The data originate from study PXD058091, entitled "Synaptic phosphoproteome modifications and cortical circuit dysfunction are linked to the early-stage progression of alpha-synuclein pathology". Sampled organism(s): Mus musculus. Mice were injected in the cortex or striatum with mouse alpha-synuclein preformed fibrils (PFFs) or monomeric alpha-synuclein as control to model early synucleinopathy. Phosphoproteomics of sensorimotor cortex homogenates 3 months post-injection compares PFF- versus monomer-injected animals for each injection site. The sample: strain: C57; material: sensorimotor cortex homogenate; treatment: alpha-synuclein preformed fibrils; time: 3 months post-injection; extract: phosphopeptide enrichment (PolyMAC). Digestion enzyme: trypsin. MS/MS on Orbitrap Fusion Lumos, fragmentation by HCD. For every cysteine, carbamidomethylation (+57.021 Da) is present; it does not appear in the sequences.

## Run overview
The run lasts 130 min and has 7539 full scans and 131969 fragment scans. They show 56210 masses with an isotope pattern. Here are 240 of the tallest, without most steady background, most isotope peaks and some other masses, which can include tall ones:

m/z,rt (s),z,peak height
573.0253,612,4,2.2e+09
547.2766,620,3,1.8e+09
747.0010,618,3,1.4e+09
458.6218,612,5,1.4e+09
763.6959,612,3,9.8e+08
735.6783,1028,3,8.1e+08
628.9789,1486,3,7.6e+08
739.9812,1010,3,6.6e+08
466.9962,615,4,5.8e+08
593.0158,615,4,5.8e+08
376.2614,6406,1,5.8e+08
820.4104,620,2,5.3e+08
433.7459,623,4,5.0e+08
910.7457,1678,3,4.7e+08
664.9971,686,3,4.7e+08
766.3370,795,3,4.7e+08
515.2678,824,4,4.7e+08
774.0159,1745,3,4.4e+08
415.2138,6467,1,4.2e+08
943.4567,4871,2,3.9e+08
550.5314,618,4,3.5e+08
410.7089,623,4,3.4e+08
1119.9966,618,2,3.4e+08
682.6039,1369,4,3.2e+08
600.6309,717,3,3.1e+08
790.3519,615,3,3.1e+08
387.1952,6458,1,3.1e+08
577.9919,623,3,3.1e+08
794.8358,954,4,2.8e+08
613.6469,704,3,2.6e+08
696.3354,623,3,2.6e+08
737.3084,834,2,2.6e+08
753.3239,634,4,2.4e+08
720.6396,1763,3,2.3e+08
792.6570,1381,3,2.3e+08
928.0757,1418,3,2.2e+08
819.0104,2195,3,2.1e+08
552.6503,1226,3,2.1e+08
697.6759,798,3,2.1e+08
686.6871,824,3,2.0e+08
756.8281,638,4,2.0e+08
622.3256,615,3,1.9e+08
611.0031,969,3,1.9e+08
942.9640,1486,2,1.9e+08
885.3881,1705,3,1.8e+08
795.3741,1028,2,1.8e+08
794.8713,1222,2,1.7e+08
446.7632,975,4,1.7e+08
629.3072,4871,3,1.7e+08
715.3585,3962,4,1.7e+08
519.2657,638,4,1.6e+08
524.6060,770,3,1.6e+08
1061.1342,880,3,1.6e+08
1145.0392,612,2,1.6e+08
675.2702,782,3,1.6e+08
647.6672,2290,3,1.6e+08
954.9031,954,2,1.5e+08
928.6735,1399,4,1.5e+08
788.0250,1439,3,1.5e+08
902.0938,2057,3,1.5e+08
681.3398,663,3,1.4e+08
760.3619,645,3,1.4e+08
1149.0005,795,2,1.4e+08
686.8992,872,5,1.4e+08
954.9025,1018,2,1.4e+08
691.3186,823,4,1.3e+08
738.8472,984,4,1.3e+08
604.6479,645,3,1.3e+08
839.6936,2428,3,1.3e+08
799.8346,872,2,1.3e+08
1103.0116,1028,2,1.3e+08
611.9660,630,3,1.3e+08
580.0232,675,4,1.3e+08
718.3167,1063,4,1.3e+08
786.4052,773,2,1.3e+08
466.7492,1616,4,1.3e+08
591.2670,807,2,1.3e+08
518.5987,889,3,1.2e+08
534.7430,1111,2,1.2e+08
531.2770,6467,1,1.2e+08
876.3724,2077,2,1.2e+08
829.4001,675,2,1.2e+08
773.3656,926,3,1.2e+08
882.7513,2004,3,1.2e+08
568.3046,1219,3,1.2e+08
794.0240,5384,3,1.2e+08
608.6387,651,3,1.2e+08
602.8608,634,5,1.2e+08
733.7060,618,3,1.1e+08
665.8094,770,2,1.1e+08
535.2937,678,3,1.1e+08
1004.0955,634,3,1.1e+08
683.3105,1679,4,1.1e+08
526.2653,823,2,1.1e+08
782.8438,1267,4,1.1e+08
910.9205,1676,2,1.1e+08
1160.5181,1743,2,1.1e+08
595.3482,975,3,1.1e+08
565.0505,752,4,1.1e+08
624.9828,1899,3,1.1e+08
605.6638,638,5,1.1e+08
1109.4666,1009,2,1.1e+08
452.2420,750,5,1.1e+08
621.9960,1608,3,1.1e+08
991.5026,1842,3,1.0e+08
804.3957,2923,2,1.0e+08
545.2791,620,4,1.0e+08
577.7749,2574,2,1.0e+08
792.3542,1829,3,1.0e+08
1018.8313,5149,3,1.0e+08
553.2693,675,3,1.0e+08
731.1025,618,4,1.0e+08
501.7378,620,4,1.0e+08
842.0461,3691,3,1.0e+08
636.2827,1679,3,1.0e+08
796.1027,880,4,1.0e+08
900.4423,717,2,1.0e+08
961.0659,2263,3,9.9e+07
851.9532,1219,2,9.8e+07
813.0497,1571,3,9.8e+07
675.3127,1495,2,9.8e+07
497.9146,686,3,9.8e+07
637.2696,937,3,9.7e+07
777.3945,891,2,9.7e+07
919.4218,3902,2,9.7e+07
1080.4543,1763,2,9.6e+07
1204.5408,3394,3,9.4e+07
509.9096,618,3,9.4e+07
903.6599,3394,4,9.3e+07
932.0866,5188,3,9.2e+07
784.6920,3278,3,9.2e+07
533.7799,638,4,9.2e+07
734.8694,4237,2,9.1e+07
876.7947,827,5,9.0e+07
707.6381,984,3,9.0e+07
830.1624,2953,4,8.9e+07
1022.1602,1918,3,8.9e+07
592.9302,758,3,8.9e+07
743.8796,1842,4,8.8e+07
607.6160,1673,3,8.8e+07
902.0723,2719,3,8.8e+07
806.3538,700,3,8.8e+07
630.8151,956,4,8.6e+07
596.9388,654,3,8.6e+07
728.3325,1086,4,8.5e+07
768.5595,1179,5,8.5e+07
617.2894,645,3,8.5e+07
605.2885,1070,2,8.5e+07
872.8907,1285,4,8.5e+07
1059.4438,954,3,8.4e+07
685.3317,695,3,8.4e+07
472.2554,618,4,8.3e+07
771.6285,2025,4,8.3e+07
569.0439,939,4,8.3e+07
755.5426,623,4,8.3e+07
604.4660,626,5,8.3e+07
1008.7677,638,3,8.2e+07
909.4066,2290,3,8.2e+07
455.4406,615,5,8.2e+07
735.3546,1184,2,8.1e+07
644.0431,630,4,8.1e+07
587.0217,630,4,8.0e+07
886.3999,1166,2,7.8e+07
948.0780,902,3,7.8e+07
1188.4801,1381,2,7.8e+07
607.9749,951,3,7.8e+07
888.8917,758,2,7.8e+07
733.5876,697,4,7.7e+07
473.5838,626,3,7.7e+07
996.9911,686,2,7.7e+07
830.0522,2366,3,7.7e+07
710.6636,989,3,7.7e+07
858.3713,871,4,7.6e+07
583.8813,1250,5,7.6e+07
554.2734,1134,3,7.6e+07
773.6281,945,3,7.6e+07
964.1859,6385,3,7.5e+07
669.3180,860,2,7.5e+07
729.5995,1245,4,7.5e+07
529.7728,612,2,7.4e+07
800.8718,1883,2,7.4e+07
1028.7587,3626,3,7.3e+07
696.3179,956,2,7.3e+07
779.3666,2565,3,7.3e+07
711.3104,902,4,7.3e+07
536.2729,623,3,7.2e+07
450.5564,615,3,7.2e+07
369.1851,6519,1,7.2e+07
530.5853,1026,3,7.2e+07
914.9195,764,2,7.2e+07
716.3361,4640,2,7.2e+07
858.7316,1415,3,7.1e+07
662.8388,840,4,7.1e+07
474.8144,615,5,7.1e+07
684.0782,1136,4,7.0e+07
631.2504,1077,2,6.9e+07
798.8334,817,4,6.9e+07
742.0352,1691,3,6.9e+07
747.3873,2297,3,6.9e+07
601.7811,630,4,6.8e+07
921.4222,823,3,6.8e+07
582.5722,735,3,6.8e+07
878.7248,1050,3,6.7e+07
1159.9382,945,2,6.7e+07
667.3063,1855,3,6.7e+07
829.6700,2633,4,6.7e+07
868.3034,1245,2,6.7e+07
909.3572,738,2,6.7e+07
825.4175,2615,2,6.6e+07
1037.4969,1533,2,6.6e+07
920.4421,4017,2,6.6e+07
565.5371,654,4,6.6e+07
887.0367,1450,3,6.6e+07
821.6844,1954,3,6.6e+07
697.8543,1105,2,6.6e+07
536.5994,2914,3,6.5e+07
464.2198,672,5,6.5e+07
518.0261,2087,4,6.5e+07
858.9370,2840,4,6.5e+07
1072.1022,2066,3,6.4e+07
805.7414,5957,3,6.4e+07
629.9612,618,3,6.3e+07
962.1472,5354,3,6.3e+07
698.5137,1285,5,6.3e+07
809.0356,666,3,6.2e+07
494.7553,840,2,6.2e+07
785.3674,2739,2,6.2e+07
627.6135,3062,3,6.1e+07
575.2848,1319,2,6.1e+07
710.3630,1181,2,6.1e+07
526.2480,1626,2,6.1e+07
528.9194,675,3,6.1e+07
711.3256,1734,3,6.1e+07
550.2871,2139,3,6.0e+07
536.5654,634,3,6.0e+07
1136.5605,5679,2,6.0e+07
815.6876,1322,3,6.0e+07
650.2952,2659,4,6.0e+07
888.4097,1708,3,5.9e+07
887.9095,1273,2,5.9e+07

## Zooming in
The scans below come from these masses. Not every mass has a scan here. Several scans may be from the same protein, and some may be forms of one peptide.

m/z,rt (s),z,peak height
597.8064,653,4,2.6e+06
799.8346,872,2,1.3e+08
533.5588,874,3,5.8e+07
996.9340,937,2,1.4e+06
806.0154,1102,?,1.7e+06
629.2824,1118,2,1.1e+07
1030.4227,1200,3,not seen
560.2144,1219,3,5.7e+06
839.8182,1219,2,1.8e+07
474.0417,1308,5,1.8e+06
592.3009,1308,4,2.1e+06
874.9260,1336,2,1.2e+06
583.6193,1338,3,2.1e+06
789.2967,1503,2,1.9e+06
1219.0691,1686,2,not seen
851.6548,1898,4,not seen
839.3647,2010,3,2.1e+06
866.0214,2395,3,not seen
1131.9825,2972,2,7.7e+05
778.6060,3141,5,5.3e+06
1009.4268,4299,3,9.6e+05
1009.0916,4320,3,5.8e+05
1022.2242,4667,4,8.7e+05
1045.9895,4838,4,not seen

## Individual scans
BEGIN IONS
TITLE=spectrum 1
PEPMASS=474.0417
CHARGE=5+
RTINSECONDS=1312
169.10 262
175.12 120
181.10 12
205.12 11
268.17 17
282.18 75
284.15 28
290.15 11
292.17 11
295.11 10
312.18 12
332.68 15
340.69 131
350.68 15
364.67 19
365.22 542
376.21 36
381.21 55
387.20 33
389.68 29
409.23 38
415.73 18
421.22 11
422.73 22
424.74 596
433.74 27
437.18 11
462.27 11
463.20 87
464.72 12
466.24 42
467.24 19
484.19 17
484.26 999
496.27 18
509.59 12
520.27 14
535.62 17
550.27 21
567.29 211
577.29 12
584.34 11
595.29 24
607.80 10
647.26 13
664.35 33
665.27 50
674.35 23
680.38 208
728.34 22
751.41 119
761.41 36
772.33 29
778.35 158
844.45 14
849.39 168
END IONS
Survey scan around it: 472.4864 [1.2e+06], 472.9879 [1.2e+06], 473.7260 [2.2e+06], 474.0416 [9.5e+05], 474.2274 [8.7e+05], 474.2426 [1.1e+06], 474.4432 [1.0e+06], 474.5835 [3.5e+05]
Peak labels: [(175.12, "y1 +R"), (312.18, "y2 +H"), (409.23, "y3 +P"), (205.12, "y3(2+)"), (496.27, "y4 +S"), (664.35, "y6 +PA"), (332.68, "y6(2+)"), (761.41, "y7 +P"), (381.21, "y7(2+)"), (607.80, "y11(2+)"), (292.17, "b2 +KY"), (728.34, "b6"), (364.67, "b6(2+)"), (421.22, "b7(2+) +L"), (520.27, "b9(2+) +PT"), (844.45, "y8-H3PO4"), (422.73, "y8-H3PO4(2+)"), (463.20, "y8-NH3(2+)")]
Suggested sequence: KYPDSHLPTLGSKT(+79.97)PPASPHR (prob. 0.95)

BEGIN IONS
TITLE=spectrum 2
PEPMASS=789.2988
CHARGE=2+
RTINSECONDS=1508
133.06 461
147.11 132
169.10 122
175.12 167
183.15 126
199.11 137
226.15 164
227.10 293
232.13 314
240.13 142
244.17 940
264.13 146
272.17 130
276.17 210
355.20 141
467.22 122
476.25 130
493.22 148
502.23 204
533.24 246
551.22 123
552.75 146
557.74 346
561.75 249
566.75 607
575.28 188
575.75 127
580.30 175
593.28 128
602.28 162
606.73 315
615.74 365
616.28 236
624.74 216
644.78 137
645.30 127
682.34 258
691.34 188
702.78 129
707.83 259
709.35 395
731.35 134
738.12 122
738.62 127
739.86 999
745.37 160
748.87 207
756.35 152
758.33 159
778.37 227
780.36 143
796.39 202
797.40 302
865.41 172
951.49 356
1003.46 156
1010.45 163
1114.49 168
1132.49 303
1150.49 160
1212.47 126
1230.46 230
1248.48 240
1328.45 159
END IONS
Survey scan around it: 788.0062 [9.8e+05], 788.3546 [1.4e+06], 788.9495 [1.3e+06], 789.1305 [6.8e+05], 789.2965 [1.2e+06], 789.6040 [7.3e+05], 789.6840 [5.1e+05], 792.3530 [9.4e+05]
Peak labels: [(133.06, "y1 +N"), (232.13, "y2 +V"), (467.22, "b4"), (580.30, "b5 +L"), (709.35, "b6 +E"), (796.39, "b7 +S"), (691.34, "b6-H2O"), (778.37, "b7-H2O"), (865.41, "b8-H3PO4"), (1248.48, "b11-H3PO4"), (1328.45, "b11-H2O"), (624.74, "b11-H3PO4(2+)")]
Suggested sequence: ISHELESS(+79.97)SS(+79.97)EVN (prob. 0.35); else ISHELESS(+79.97)S(+79.97)SEVN (prob. 0.35); else ISHELESSS(+79.97)S(+79.97)EVN (prob. 0.15); else ISHELES(+79.97)SS(+79.97)SEVN (prob. 0.05)
The site of the modification is ambiguous.

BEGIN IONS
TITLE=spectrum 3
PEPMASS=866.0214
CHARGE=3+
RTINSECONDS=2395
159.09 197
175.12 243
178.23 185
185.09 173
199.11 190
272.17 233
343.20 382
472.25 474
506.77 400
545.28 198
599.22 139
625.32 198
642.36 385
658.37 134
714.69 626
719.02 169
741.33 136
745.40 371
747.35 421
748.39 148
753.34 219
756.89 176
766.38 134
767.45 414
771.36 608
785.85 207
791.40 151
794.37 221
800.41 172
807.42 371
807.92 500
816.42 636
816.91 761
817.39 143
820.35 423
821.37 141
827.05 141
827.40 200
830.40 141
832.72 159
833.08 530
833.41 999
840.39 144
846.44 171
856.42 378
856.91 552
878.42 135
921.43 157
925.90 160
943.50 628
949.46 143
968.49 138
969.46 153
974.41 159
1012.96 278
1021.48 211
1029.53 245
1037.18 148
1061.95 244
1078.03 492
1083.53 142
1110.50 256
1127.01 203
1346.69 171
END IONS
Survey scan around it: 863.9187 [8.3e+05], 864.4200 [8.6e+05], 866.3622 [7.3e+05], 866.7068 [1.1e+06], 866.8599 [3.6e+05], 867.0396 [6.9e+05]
Peak labels: [(175.12, "y1 +R"), (545.28, "y5"), (658.37, "y6 +L"), (745.40, "y7 +S"), (846.44, "y8 +T"), (943.50, "y9 +P"), (472.25, "y9(2+)"), (1110.50, "y10 +S(+79.97)"), (820.35, "y15(2+)"), (506.77, "y10-H3PO4(2+)"), (771.36, "y15-H3PO4(2+)")]
Suggested sequence: AAPTTSSSSS(+79.97)PPS(+79.97)PAS(+79.97)PTSLNQGAR (prob. 0.30); else AAPTTS(+79.97)SSSSPPS(+79.97)PAS(+79.97)PTSLNQGAR (prob. 0.15); else AAPTTSS(+79.97)SSSPPS(+79.97)PAS(+79.97)PTSLNQGAR (prob. 0.15); else AAPTTSSS(+79.97)SSPPS(+79.97)PAS(+79.97)PTSLNQGAR (prob. 0.15); else something else (prob. 0.25)
The site of the modification is ambiguous.

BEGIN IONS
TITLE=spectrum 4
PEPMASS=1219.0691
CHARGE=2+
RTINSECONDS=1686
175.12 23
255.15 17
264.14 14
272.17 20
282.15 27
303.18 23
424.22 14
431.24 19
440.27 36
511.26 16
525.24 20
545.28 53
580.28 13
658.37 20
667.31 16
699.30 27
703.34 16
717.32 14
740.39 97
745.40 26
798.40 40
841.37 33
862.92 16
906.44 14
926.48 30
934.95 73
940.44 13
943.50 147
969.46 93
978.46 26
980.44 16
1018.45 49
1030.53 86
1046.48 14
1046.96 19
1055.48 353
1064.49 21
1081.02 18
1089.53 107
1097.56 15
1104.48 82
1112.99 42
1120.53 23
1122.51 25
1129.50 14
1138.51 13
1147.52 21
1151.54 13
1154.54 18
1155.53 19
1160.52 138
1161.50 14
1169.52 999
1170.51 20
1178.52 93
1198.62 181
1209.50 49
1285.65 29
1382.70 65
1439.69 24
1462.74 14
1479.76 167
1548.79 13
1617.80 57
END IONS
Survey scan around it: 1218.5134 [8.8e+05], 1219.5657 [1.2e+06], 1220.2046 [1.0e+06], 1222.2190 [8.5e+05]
Peak labels: [(175.12, "y1 +R"), (303.18, "y3 +GA"), (431.24, "y4 +Q"), (545.28, "y5 +N"), (658.37, "y6 +L"), (745.40, "y7 +S"), (943.50, "y9 +PT"), (1030.53, "y10 +S"), (1198.62, "y12 +PA"), (1285.65, "y13 +S"), (1382.70, "y14 +P"), (1479.76, "y15 +P"), (740.39, "y15(2+)"), (1147.52, "y23(2+)"), (703.34, "b8"), (926.48, "y9-NH3"), (1462.74, "y15-NH3"), (1548.79, "y16-H3PO4"), (1138.51, "y23-H2O(2+)"), (424.22, "b5-H2O"), (511.26, "b6-H2O"), (264.14, "internal PPS-H2O"), (282.15, "internal PPS")]
Suggested sequence: AAPTTSSSSS(+79.97)PPSPASPTSLNQGAR via the M+1 peak (prob. 0.85); else AAPTTSSSS(+79.97)SPPSPASPTSLNQGAR via the M+1 peak (prob. 0.10)
The site of the modification is ambiguous.

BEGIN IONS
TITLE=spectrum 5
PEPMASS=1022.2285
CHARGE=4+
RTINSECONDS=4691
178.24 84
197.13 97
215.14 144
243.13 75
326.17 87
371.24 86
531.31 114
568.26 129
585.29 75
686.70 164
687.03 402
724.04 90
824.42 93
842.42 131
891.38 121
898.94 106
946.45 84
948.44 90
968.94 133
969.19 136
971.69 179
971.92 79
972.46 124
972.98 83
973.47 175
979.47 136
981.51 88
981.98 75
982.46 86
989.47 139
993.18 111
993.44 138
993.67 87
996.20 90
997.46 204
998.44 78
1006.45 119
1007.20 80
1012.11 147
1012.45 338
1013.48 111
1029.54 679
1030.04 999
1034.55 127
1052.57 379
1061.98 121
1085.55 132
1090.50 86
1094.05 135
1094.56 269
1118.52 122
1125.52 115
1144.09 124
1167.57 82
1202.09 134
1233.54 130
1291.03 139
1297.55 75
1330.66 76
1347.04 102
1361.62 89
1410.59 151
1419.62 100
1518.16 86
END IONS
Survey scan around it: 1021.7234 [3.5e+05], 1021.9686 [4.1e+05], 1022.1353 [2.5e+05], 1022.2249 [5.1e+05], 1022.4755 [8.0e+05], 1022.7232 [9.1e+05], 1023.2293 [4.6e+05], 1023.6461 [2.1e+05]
Peak labels: [(371.24, "y3 +PVR"), (998.44, "y8"), (891.38, "y15(2+)"), (997.46, "y17(2+) +VI"), (1061.98, "y18(2+) +E"), (1118.52, "y19(2+) +I"), (1233.54, "y21(2+) +DD"), (1291.03, "y22(2+) +D"), (1419.62, "y24(2+) +EQ"), (1012.11, "y26(3+) +PV"), (243.13, "b2 +EL"), (585.29, "b6"), (842.42, "b8 +KE"), (1052.57, "b10 +PL"), (982.46, "b18(2+)"), (898.94, "y16-H3PO4(2+)"), (948.44, "y17-H3PO4(2+)"), (1410.59, "y24-H2O(2+)"), (824.42, "b8-H2O"), (1034.55, "b10-H2O"), (973.47, "b18-H2O(2+)"), (1144.09, "b21-H2O(2+)"), (215.14, "a2"), (326.17, "internal PVE"), (1012.45, "y26(3+) M+1")]
Suggested sequence: ELAEAAKEPLPVEQDDDIEVIVDETSDHTEETS(+79.97)PVR (prob. 0.70); else ELAEAAKEPLPVEQDDDIEVIVDETSDHTEET(+79.97)SPVR (prob. 0.10); else ELAEAAKEPLPVEQDDDIEVIVDETSDHT(+79.97)EETSPVR (prob. 0.05); else something else (prob. 0.15)
The site of the modification is ambiguous.

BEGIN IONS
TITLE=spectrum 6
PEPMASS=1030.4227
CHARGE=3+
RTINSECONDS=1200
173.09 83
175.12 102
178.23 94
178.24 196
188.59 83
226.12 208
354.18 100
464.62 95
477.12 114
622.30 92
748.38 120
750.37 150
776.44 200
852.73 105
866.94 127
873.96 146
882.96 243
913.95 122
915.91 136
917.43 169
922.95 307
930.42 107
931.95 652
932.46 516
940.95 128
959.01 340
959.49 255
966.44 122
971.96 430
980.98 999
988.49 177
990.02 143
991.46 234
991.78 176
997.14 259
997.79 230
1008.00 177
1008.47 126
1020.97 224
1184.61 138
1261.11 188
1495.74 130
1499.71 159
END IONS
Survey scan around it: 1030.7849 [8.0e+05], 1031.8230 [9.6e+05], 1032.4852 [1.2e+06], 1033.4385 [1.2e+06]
Peak labels: -
Suggested sequence: no reliable match

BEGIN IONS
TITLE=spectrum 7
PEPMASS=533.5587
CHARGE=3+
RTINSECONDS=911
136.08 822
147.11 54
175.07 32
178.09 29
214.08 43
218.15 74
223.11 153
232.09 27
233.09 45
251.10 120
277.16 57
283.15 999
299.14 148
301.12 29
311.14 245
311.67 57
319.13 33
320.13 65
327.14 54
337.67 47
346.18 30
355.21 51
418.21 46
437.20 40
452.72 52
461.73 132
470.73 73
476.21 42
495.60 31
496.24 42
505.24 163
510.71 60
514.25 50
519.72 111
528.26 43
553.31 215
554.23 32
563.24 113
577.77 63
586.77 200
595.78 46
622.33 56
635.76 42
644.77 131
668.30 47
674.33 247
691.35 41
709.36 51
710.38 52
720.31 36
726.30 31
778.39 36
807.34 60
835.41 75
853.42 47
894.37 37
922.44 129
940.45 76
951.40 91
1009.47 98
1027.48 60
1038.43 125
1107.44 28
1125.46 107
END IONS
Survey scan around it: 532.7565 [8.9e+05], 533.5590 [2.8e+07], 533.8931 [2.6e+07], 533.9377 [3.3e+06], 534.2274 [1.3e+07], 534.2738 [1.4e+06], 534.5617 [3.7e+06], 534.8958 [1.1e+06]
Peak labels: [(147.11, "y1 +K"), (218.15, "y2 +A"), (355.21, "y3 +H"), (553.31, "y5 +PT"), (277.16, "y5(2+)"), (720.31, "y6 +S(+79.97)"), (807.34, "y7 +S"), (894.37, "y8 +S"), (951.40, "y9 +G"), (476.21, "y9(2+)"), (1038.43, "y10 +S"), (519.72, "y10(2+)"), (1125.46, "y11 +S"), (563.24, "y11(2+)"), (644.77, "y12(2+) +Y"), (726.30, "y13(2+) +Y"), (311.14, "b2 +FY"), (622.33, "y6-H3PO4"), (311.67, "y6-H3PO4(2+)"), (709.36, "y7-H3PO4"), (853.42, "y9-H3PO4"), (940.45, "y10-H3PO4"), (470.73, "y10-H3PO4(2+)"), (510.71, "y10-H2O(2+)"), (1027.48, "y11-H3PO4"), (1107.44, "y11-H2O"), (514.25, "y11-H3PO4(2+)"), (554.23, "y11-H2O(2+)"), (595.78, "y12-H3PO4(2+)"), (635.76, "y12-H2O(2+)"), (283.15, "a2"), (175.07, "internal SS"), (214.08, "internal SSG-H2O"), (223.11, "internal YS-CO"), (232.09, "internal SSG"), (233.09, "internal YS-H2O"), (251.10, "internal YS"), (299.14, "internal YY-CO"), (319.13, "internal SSGS"), (327.14, "internal YY"), (136.08, "immonium Y")]
Suggested sequence: FYYSSGSSS(+79.97)PTHAK (prob. 0.99)

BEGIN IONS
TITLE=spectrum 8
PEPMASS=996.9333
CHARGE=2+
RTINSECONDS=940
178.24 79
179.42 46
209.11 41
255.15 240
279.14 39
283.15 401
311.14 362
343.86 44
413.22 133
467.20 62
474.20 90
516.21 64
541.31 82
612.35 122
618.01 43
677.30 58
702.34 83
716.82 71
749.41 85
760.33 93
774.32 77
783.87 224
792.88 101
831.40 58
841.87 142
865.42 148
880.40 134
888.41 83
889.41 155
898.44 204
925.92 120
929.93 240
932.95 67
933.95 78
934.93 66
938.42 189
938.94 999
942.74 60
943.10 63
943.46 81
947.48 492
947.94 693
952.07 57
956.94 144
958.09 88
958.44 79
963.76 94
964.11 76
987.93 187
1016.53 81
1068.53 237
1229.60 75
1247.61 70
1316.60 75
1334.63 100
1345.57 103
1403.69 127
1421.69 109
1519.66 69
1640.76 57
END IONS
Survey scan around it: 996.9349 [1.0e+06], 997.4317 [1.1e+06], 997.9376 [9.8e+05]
Compared with scan 7, the neutral mass is about 394.20 Da heavier. Shared peaks include scan 7's b2. Shifted by that mass, divided by the ion's charge: scan 7's y1 to 541.31 (y5 here), y2 to 612.35 (y6 here), y3 to 749.41 (y7 here), y10(2+) to 716.82 (y14(2+) here), y11 to 1519.66 (y15 here).
Peak labels: [(255.15, "y2 +HV"), (413.22, "y4 +SA"), (541.31, "y5 +K"), (612.35, "y6 +A"), (749.41, "y7 +H"), (716.82, "y14(2+)"), (1519.66, "y15 +S"), (760.33, "y15(2+)"), (841.87, "y16(2+) +Y"), (311.14, "b2 +FY"), (474.20, "b3 +Y"), (1016.53, "y10-H3PO4"), (1247.61, "y13-H3PO4"), (1421.69, "y15-H3PO4"), (792.88, "y16-H3PO4(2+)"), (774.32, "b7-H2O"), (889.41, "b17-H3PO4(2+)"), (283.15, "a2"), (947.94, "parent-H3PO4(2+)"), (987.93, "parent-H2O(2+)")]
Suggested sequence: FYYSSGSSS(+79.97)PTHAKSAHV (prob. 0.60); else FYYSSGSSSPT(+79.97)HAKSAHV (prob. 0.10); else FYYSSGSS(+79.97)SPTHAKSAHV (prob. 0.10); else FYYSSGS(+79.97)SSPTHAKSAHV (prob. 0.10)
The site of the modification is ambiguous.

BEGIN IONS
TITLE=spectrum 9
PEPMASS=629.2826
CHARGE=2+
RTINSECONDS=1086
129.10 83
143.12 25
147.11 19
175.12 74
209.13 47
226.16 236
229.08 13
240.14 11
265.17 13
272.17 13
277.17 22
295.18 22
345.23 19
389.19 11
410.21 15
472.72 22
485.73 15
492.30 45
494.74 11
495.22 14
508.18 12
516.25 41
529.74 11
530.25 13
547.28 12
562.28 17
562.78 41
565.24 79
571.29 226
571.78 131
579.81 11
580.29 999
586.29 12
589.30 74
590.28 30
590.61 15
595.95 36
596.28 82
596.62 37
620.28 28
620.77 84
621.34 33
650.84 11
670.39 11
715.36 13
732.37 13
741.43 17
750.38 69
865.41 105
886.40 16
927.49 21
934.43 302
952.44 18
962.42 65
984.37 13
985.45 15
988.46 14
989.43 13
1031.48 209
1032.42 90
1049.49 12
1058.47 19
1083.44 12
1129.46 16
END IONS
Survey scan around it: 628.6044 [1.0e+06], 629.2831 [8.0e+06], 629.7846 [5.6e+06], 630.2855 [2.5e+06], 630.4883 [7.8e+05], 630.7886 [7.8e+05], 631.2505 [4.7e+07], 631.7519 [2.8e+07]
Peak labels: [(175.12, "y1 +R"), (345.23, "y3 +AV"), (492.30, "y4 +F"), (621.34, "y5 +E"), (750.38, "y6 +E"), (865.41, "y7 +D"), (1032.42, "y8 +S(+79.97)"), (1129.46, "y9 +P"), (565.24, "y9(2+)"), (226.16, "b2 +KP"), (508.18, "b4 +S(+79.97)D"), (984.37, "b8"), (1083.44, "b9 +V"), (732.37, "y6-H2O"), (934.43, "y8-H3PO4"), (1031.48, "y9-H3PO4"), (516.25, "y9-H3PO4(2+)"), (209.13, "b2-NH3"), (295.18, "b3-H3PO4"), (410.21, "b4-H3PO4"), (886.40, "b8-H3PO4"), (580.29, "parent-H3PO4(2+)"), (620.28, "parent-H2O(2+)"), (620.77, "parent-NH3(2+)")]
Suggested sequence: KPS(+79.97)DEEFAVR (prob. 0.99)

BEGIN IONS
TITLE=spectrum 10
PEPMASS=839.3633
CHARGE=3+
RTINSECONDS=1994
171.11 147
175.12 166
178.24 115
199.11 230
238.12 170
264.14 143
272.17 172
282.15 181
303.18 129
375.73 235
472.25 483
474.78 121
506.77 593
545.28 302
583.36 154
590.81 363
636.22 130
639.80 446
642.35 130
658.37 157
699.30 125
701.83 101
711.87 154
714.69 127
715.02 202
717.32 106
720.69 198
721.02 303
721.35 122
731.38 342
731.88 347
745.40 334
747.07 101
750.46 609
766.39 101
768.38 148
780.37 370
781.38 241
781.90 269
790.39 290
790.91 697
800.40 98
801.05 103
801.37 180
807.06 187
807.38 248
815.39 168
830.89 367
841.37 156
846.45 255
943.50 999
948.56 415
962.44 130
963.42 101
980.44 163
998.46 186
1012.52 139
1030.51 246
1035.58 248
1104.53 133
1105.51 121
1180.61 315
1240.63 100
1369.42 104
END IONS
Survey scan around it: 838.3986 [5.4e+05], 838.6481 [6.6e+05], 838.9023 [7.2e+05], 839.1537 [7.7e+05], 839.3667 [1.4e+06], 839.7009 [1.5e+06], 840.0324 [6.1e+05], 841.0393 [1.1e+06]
Peak labels: [(175.12, "y1 +R"), (303.18, "y3 +GA"), (545.28, "y5 +NQ"), (658.37, "y6 +L"), (745.40, "y7 +S"), (846.45, "y8 +T"), (943.50, "y9 +P"), (472.25, "y9(2+)"), (639.80, "y12(2+) +PAS(+79.97)"), (780.37, "y15(2+) +PPS"), (1012.52, "y10-H3PO4"), (506.77, "y10-H3PO4(2+)"), (1180.61, "y12-H3PO4"), (590.81, "y12-H3PO4(2+)"), (731.38, "y15-H3PO4(2+)"), (264.14, "internal PPS-H2O"), (282.15, "internal PPS"), (731.88, "y15-H3PO4(2+) M+1")]
Suggested sequence: AAPTTSSSSS(+79.97)PPSPAS(+79.97)PTSLNQGAR (prob. 0.25); else AAPTTS(+79.97)SSSSPPSPAS(+79.97)PTSLNQGAR (prob. 0.20); else AAPTTSS(+79.97)SSSPPSPAS(+79.97)PTSLNQGAR (prob. 0.15); else AAPTTSSS(+79.97)SSPPSPAS(+79.97)PTSLNQGAR (prob. 0.10); else something else (prob. 0.30)
The site of the modification is ambiguous.

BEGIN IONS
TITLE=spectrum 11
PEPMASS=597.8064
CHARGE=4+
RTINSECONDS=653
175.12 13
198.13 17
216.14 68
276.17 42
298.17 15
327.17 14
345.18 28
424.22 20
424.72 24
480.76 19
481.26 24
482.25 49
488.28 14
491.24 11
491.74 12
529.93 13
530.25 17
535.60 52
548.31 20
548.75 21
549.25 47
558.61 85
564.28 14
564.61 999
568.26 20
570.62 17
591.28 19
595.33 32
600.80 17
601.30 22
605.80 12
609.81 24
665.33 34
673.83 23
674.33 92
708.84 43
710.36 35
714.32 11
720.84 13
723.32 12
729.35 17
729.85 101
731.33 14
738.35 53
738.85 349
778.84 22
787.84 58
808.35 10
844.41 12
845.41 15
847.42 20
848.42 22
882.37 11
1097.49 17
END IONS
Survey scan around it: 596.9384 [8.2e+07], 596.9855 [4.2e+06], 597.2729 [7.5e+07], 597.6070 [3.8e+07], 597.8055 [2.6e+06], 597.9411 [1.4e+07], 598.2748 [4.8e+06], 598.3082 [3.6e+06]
Peak labels: -
Suggested sequence: unidentified

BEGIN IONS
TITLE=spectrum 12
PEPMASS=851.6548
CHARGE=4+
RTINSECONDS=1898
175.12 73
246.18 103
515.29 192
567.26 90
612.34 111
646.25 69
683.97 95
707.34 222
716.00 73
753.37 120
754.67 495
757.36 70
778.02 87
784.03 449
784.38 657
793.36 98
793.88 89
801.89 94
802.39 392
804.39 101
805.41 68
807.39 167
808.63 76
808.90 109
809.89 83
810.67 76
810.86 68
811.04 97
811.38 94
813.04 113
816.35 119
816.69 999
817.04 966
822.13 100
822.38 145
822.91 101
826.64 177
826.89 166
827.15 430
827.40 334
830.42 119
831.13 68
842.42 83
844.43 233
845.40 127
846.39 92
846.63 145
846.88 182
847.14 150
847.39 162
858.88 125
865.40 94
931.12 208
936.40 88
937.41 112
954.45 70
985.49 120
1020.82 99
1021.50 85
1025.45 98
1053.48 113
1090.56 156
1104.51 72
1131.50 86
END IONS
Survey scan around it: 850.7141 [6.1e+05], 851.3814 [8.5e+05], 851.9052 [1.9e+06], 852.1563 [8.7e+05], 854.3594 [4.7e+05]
Peak labels: [(246.18, "y2 +VK"), (515.29, "y5 +PGD"), (858.88, "y16(2+)"), (954.45, "y26(3+)"), (808.63, "y30(4+)"), (844.43, "b16(2+)"), (985.49, "b19(2+) +PGQ"), (1090.56, "b21(2+) +PL"), (1053.48, "b30(3+)"), (809.89, "y16-H3PO4(2+)"), (845.40, "y17-H3PO4(2+)"), (827.15, "parent-H3PO4(4+)"), (847.14, "parent-H2O(4+)"), (847.39, "parent-NH3(4+)"), (827.40, "parent-H3PO4(4+) M+1")]
Suggested sequence: ATAAEVLKHQEETAHAPGQPLHCSTGS(+79.97)PGDVK (prob. 0.35); else ATAAEVLKHQEETAHAPGQPLHCS(+79.97)TGSPGDVK (prob. 0.15); else ATAAEVLKHQEETAHAPGQPLHCST(+79.97)GSPGDVK (prob. 0.05); else something else (prob. 0.45)
The site of the modification is ambiguous.

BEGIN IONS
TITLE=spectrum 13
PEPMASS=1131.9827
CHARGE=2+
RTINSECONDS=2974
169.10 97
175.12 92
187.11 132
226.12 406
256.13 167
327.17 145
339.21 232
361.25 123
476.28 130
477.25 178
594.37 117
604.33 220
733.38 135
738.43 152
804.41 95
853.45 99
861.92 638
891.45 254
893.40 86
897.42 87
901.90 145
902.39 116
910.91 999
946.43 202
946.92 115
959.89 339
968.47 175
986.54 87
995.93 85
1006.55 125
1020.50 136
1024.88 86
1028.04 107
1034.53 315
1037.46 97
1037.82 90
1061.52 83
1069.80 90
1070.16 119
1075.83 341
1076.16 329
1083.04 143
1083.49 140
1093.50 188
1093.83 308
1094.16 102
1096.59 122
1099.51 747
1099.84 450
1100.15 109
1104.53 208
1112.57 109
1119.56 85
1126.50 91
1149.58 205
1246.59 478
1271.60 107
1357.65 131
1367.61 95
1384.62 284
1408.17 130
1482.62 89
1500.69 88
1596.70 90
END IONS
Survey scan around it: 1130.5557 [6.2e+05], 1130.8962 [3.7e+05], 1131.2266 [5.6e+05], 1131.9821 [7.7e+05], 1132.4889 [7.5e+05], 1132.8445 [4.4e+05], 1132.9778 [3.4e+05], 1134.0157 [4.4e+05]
Peak labels: [(361.25, "y3 +TIK"), (476.28, "y4 +D"), (604.33, "y6 +GA"), (733.38, "y7 +E"), (804.41, "y8 +A"), (891.45, "y9 +S"), (1020.50, "y10 +E"), (1246.59, "y12 +PE"), (959.89, "y17(2+)"), (187.11, "b2 +SV"), (1482.62, "y14-H3PO4"), (910.91, "y17-H3PO4(2+)"), (946.43, "y18-H3PO4(2+)"), (169.10, "b2-H2O"), (256.13, "b3-H2O"), (327.17, "b4-H2O"), (339.21, "internal PQI")]
Suggested sequence: SVSAPQIS(+79.97)S(+79.97)PEESAEGADTIK (prob. 0.99)

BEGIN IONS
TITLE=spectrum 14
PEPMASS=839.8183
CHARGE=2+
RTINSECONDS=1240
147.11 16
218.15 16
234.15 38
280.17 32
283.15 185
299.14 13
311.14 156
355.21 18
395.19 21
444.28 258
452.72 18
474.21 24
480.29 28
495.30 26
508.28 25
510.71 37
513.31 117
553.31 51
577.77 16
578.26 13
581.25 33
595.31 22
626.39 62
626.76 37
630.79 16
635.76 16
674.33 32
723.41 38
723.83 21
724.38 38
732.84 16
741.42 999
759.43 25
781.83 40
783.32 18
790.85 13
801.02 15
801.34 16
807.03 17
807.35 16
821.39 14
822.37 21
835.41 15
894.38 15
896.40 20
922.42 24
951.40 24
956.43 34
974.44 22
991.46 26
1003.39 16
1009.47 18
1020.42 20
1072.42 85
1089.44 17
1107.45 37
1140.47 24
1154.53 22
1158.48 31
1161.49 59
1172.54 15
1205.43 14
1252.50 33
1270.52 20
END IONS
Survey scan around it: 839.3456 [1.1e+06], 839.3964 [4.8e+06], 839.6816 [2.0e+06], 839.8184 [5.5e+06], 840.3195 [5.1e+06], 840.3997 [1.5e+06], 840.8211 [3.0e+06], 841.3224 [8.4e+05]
Against scan 7, the neutral mass is about 79.97 Da heavier. Recurring here: scan 7's b2, y1, y2, y3, y5, y7, y8 and y9. Shifted by that mass: that scan's y11 to 1205.43.
Peak labels: [(147.11, "y1 +K"), (218.15, "y2 +A"), (355.21, "y3 +H"), (553.31, "y5 +PT"), (807.35, "y7 +SS(+79.97)"), (894.38, "y8 +S"), (951.40, "y9 +G"), (1205.43, "y11 +SS(+79.97)"), (311.14, "b2 +FY"), (474.21, "b3 +Y"), (1020.42, "y10-H3PO4"), (510.71, "y10-H3PO4(2+)"), (1107.45, "y11-H3PO4"), (1270.52, "y12-H3PO4"), (635.76, "y12-H3PO4(2+)"), (283.15, "a2")]
Suggested sequence: FYYSS(+79.97)GSSS(+79.97)PTHAK (prob. 0.70); else FYYSS(+79.97)GSS(+79.97)SPTHAK (prob. 0.20)
The site of the modification is ambiguous.

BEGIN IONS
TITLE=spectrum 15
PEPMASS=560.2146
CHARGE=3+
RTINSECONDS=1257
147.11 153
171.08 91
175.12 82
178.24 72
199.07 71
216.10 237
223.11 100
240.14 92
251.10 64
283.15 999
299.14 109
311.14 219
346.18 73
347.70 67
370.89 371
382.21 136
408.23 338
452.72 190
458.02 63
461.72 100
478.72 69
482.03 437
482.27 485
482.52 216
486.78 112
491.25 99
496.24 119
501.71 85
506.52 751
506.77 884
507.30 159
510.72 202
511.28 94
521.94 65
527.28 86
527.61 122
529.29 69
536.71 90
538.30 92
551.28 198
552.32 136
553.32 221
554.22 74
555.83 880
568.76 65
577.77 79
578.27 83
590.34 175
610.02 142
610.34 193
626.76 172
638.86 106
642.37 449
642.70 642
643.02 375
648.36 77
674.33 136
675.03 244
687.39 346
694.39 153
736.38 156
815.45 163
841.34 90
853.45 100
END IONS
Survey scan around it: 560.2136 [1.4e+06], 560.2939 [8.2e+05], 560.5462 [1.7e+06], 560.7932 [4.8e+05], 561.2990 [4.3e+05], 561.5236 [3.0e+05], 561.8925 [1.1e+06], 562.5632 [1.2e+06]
Peak labels: [(147.11, "y1 +K"), (553.32, "y5"), (311.14, "b2 +FY"), (510.72, "y10-H3PO4(2+)"), (554.22, "y11-H3PO4(2+)"), (283.15, "a2")]
Suggested sequence: FYYSS(+79.97)GSSS(+79.97)PTHAK (prob. 0.25); else FYYSSGS(+79.97)SS(+79.97)PTHAK (prob. 0.15); else FYYSSGSS(+79.97)S(+79.97)PTHAK (prob. 0.15); else FYYSS(+79.97)GS(+79.97)SSPTHAK (prob. 0.10); else something else (prob. 0.35)
The site of the modification is ambiguous.

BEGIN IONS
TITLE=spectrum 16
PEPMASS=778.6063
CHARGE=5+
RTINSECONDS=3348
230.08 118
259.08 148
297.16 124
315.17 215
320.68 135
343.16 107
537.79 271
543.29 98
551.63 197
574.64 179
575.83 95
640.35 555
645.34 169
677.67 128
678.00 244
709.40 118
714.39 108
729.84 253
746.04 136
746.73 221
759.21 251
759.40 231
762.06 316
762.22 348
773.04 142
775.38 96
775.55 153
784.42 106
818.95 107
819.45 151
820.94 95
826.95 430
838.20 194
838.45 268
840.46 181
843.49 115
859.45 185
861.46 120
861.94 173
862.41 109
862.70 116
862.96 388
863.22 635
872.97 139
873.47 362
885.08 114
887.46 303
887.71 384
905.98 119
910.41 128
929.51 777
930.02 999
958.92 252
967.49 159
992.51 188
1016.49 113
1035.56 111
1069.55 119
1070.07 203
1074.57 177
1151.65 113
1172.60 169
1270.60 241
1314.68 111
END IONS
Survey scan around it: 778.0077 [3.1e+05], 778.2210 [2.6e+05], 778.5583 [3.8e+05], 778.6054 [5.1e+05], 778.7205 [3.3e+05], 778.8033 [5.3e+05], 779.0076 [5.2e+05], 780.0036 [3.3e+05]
Peak labels: [(543.29, "y5"), (640.35, "y6 +P"), (320.68, "y6(2+)"), (840.46, "y8 +SL"), (1074.57, "y10 +PH"), (537.79, "y10(2+)"), (826.95, "y16(2+)"), (551.63, "y16(3+)"), (677.67, "y19(3+) +PNS(+79.97)"), (230.08, "b3 +GDG"), (343.16, "b4 +L"), (1314.68, "b14"), (872.97, "b18(2+)"), (929.51, "b19(2+) +I"), (746.04, "b22(3+) +PNS(+79.97)"), (861.46, "y17-H3PO4(2+)"), (315.17, "a4"), (678.00, "y19(3+) M+1"), (873.47, "b18(2+) M+1"), (930.02, "b19(2+) M+1")]
Suggested sequence: GDGLVAPRPGSVAHPPHVIPNS(+79.97)PPSTPVPHSLPPSPSR via the M+1 peak (prob. 0.75); else GDGLVAPRPGSVAHPPHVIPN(+0.98)SPPST(+79.97)PVPHSLPPSPSR (prob. 0.10); else something else (prob. 0.15)

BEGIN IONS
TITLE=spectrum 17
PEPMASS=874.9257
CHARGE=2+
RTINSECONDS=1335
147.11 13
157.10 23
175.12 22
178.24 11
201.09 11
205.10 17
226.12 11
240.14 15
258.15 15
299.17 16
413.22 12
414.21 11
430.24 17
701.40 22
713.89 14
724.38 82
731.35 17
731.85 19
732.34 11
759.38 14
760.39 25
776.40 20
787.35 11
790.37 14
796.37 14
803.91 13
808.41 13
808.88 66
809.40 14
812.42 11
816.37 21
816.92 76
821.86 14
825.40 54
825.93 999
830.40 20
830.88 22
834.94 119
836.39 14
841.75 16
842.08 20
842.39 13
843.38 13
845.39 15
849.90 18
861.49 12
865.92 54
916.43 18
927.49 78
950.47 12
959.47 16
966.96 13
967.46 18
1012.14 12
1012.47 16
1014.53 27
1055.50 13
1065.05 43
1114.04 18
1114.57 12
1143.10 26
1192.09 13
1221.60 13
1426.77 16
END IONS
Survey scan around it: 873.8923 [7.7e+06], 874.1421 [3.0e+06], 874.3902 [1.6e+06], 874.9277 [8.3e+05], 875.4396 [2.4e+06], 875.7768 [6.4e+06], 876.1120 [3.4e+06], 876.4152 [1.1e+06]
Peak labels: [(175.12, "y1 +R"), (430.24, "y4 +PAS"), (701.40, "y7 +GTL"), (927.49, "y9 +PE"), (414.21, "b3 +RQE"), (413.22, "y4-NH3"), (724.38, "b6-H3PO4"), (950.47, "b8-H3PO4"), (825.93, "parent-H3PO4(2+)"), (865.92, "parent-H2O(2+)")]
Suggested sequence: RQEQLS(+79.97)PEGTLPASR (prob. 0.90)

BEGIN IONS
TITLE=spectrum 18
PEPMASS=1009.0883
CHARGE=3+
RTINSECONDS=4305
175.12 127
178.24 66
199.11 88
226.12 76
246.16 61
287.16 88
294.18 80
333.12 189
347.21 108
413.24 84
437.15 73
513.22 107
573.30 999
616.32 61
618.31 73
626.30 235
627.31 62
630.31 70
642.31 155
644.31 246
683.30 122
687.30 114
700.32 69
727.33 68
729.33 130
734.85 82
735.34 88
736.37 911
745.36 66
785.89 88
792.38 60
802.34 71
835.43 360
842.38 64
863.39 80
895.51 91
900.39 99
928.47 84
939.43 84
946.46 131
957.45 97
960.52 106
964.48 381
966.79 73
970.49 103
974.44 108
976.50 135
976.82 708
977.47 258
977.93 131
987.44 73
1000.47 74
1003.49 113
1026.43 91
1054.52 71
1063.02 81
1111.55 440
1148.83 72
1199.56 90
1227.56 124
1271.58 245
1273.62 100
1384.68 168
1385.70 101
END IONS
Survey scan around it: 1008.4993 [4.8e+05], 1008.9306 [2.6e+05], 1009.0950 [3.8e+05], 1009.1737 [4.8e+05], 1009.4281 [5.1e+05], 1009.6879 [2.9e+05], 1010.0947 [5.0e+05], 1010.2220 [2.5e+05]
Peak labels: [(175.12, "y1 +R"), (246.16, "y2 +A"), (347.21, "y3 +T"), (573.30, "y5 +PE"), (287.16, "y5(2+)"), (736.37, "y6 +Y"), (835.43, "y7 +V"), (964.48, "y8 +E"), (1111.55, "y9 +F"), (1271.58, "y10 +C"), (1384.68, "y11 +L"), (1026.43, "y16(2+)"), (333.12, "b3 +TAC"), (644.31, "b6 +PTI"), (745.36, "b7 +T"), (974.44, "b9 +ND"), (946.46, "y8-H2O"), (513.22, "b5-H2O"), (626.30, "b6-H2O"), (842.38, "b8-NH3"), (199.11, "internal PT"), (413.24, "internal PTIT"), (437.15, "internal CFE"), (642.31, "internal PTITND")]
Suggested sequence: TACPTITNDPDCQS(+79.97)LCFEVYPETAR (prob. 0.99)

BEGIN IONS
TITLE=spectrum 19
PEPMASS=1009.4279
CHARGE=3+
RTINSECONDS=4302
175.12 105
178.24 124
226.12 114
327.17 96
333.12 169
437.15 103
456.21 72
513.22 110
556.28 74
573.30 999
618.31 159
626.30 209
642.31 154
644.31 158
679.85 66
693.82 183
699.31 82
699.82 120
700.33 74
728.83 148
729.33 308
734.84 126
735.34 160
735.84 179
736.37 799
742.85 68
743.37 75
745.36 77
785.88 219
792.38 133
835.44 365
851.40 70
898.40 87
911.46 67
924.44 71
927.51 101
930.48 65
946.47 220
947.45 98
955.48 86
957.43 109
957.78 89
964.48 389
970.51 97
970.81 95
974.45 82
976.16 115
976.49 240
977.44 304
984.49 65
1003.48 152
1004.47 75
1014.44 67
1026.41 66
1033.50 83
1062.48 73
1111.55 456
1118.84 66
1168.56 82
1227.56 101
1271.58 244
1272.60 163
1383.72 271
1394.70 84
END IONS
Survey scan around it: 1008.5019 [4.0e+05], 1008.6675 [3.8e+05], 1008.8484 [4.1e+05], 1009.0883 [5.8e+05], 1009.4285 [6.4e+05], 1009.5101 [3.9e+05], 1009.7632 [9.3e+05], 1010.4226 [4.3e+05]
Peak labels: [(175.12, "y1 +R"), (573.30, "y5"), (736.37, "y6 +Y"), (835.44, "y7 +V"), (964.48, "y8 +E"), (1111.55, "y9 +F"), (556.28, "y9(2+)"), (1271.58, "y10 +C"), (1026.41, "y16(2+)"), (333.12, "b3 +TAC"), (644.31, "b6 +PTI"), (745.36, "b7 +T"), (946.47, "y8-H2O"), (947.45, "y8-NH3"), (977.44, "y16-H3PO4(2+)"), (513.22, "b5-H2O"), (626.30, "b6-H2O"), (437.15, "internal CFE"), (642.31, "internal PTITND")]
Suggested sequence: TACPTITNDPDCQS(+79.97)LCFEVYPETAR via the M+1 peak (prob. 0.85); else something else (prob. 0.15)

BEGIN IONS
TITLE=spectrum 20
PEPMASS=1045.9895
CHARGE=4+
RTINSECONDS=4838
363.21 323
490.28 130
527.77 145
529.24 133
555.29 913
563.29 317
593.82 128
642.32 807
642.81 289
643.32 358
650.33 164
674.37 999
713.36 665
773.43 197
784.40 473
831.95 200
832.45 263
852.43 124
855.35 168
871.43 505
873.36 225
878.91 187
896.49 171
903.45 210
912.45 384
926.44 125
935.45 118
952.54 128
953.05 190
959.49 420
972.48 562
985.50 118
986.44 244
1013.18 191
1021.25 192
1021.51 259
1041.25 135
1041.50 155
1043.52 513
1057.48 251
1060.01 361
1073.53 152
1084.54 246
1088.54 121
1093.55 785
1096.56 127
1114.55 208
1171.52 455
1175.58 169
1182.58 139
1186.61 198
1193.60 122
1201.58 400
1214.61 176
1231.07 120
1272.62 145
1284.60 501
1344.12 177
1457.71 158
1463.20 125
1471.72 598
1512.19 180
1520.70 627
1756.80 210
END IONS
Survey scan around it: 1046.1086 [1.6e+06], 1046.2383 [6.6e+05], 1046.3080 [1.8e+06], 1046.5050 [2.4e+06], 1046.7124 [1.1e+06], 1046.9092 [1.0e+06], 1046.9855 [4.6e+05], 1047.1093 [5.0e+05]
Peak labels: [(490.28, "y4"), (674.37, "y6 +PS"), (773.43, "y7 +V"), (959.49, "y9 +GE"), (1088.54, "y10 +E"), (1175.58, "y11 +S"), (1171.52, "b22-H2O(2+)")]
Suggested sequence: LSHS(+79.97)PQPPNLGDPVEHLSETSGDSLEAMSEGEVPSPFAR (prob. 0.20); else LSHSPQPPNLGDPVEHLS(+79.97)ETSGDSLEAMSEGEVPSPFAR (prob. 0.10); else LSHSPQPPNLGDPVEHLSETSGDS(+79.97)LEAMSEGEVPSPFAR (prob. 0.10); else LSHSPQPPNLGDPVEHLSETS(+79.97)GDSLEAMSEGEVPSPFAR (prob. 0.10); else something else (prob. 0.50)
The site of the modification is ambiguous.

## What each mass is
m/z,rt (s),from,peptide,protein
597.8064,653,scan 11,not assigned,-
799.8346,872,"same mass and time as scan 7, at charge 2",FYYSSGSSS(+79.97)PTHAK,Cldn11
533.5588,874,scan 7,FYYSSGSSS(+79.97)PTHAK,Cldn11
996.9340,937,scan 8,FYYSSGSSS(+79.97)PTHAKSAHV (site uncertain),Cldn11
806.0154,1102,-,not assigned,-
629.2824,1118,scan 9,KPS(+79.97)DEEFAVR,Arhgef7
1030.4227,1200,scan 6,not assigned,-
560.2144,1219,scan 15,FYYSS(+79.97)GSSS(+79.97)PTHAK (only a guess),"Cldn11, if the peptide is right"
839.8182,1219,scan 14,FYYSS(+79.97)GSSS(+79.97)PTHAK (site uncertain),Cldn11
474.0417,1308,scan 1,KYPDSHLPTLGSKT(+79.97)PPASPHR,Skt
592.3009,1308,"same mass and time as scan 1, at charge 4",KYPDSHLPTLGSKT(+79.97)PPASPHR,Skt
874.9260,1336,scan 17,RQEQLS(+79.97)PEGTLPASR,Skt
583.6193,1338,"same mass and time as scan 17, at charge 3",RQEQLS(+79.97)PEGTLPASR,Skt
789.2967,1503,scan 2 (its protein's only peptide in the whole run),ISHELESS(+79.97)SS(+79.97)EVN (site uncertain),Spp1 (rests on one peptide)
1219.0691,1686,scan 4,AAPTTSSSSS(+79.97)PPSPASPTSLNQGAR via the M+1 peak (site uncertain),Skt
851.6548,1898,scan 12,ATAAEVLKHQEETAHAPGQPLHCSTGS(+79.97)PGDVK (only a guess),"Skt, if the peptide is right"
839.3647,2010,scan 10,AAPTTSSSSS(+79.97)PPSPAS(+79.97)PTSLNQGAR (only a guess),"Skt, if the peptide is right"
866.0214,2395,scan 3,AAPTTSSSSS(+79.97)PPS(+79.97)PAS(+79.97)PTSLNQGAR (only a guess),"Skt, if the peptide is right"
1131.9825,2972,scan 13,SVSAPQIS(+79.97)S(+79.97)PEESAEGADTIK,Fam135b
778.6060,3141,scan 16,GDGLVAPRPGSVAHPPHVIPNS(+79.97)PPSTPVPHSLPPSPSR via the M+1 peak (modification uncertain),Skt
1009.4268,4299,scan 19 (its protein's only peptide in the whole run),TACPTITNDPDCQS(+79.97)LCFEVYPETAR via the M+1 peak,Slc24a2 (or a close relative) (rests on one peptide)
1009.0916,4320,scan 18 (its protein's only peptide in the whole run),TACPTITNDPDCQS(+79.97)LCFEVYPETAR,Slc24a2 (or a close relative) (rests on one peptide)
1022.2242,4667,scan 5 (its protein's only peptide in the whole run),ELAEAAKEPLPVEQDDDIEVIVDETSDHTEETS(+79.97)PVR (site uncertain),Atg16l1 (rests on one peptide)
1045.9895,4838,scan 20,LSHS(+79.97)PQPPNLGDPVEHLSETSGDSLEAMSEGEVPSPFAR (only a guess),"Skt, if the peptide is right"

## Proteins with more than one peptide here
- Scans 1, 4, 16 and 17: 4 peptides of Sickle tail protein (Skt, A2AQ25). These scans cover residues 292-329, 457-477, 1642-1656 and 1890-1914 of its 1946 residues. Scans 3, 10, 12 and 20 may belong here too.
- Scans 7, 8 and 14: 2 peptides of Claudin-11 (Cldn11, Q60771). These scans cover residues 190-207 of its 207 residues. Scan 15 may belong here too.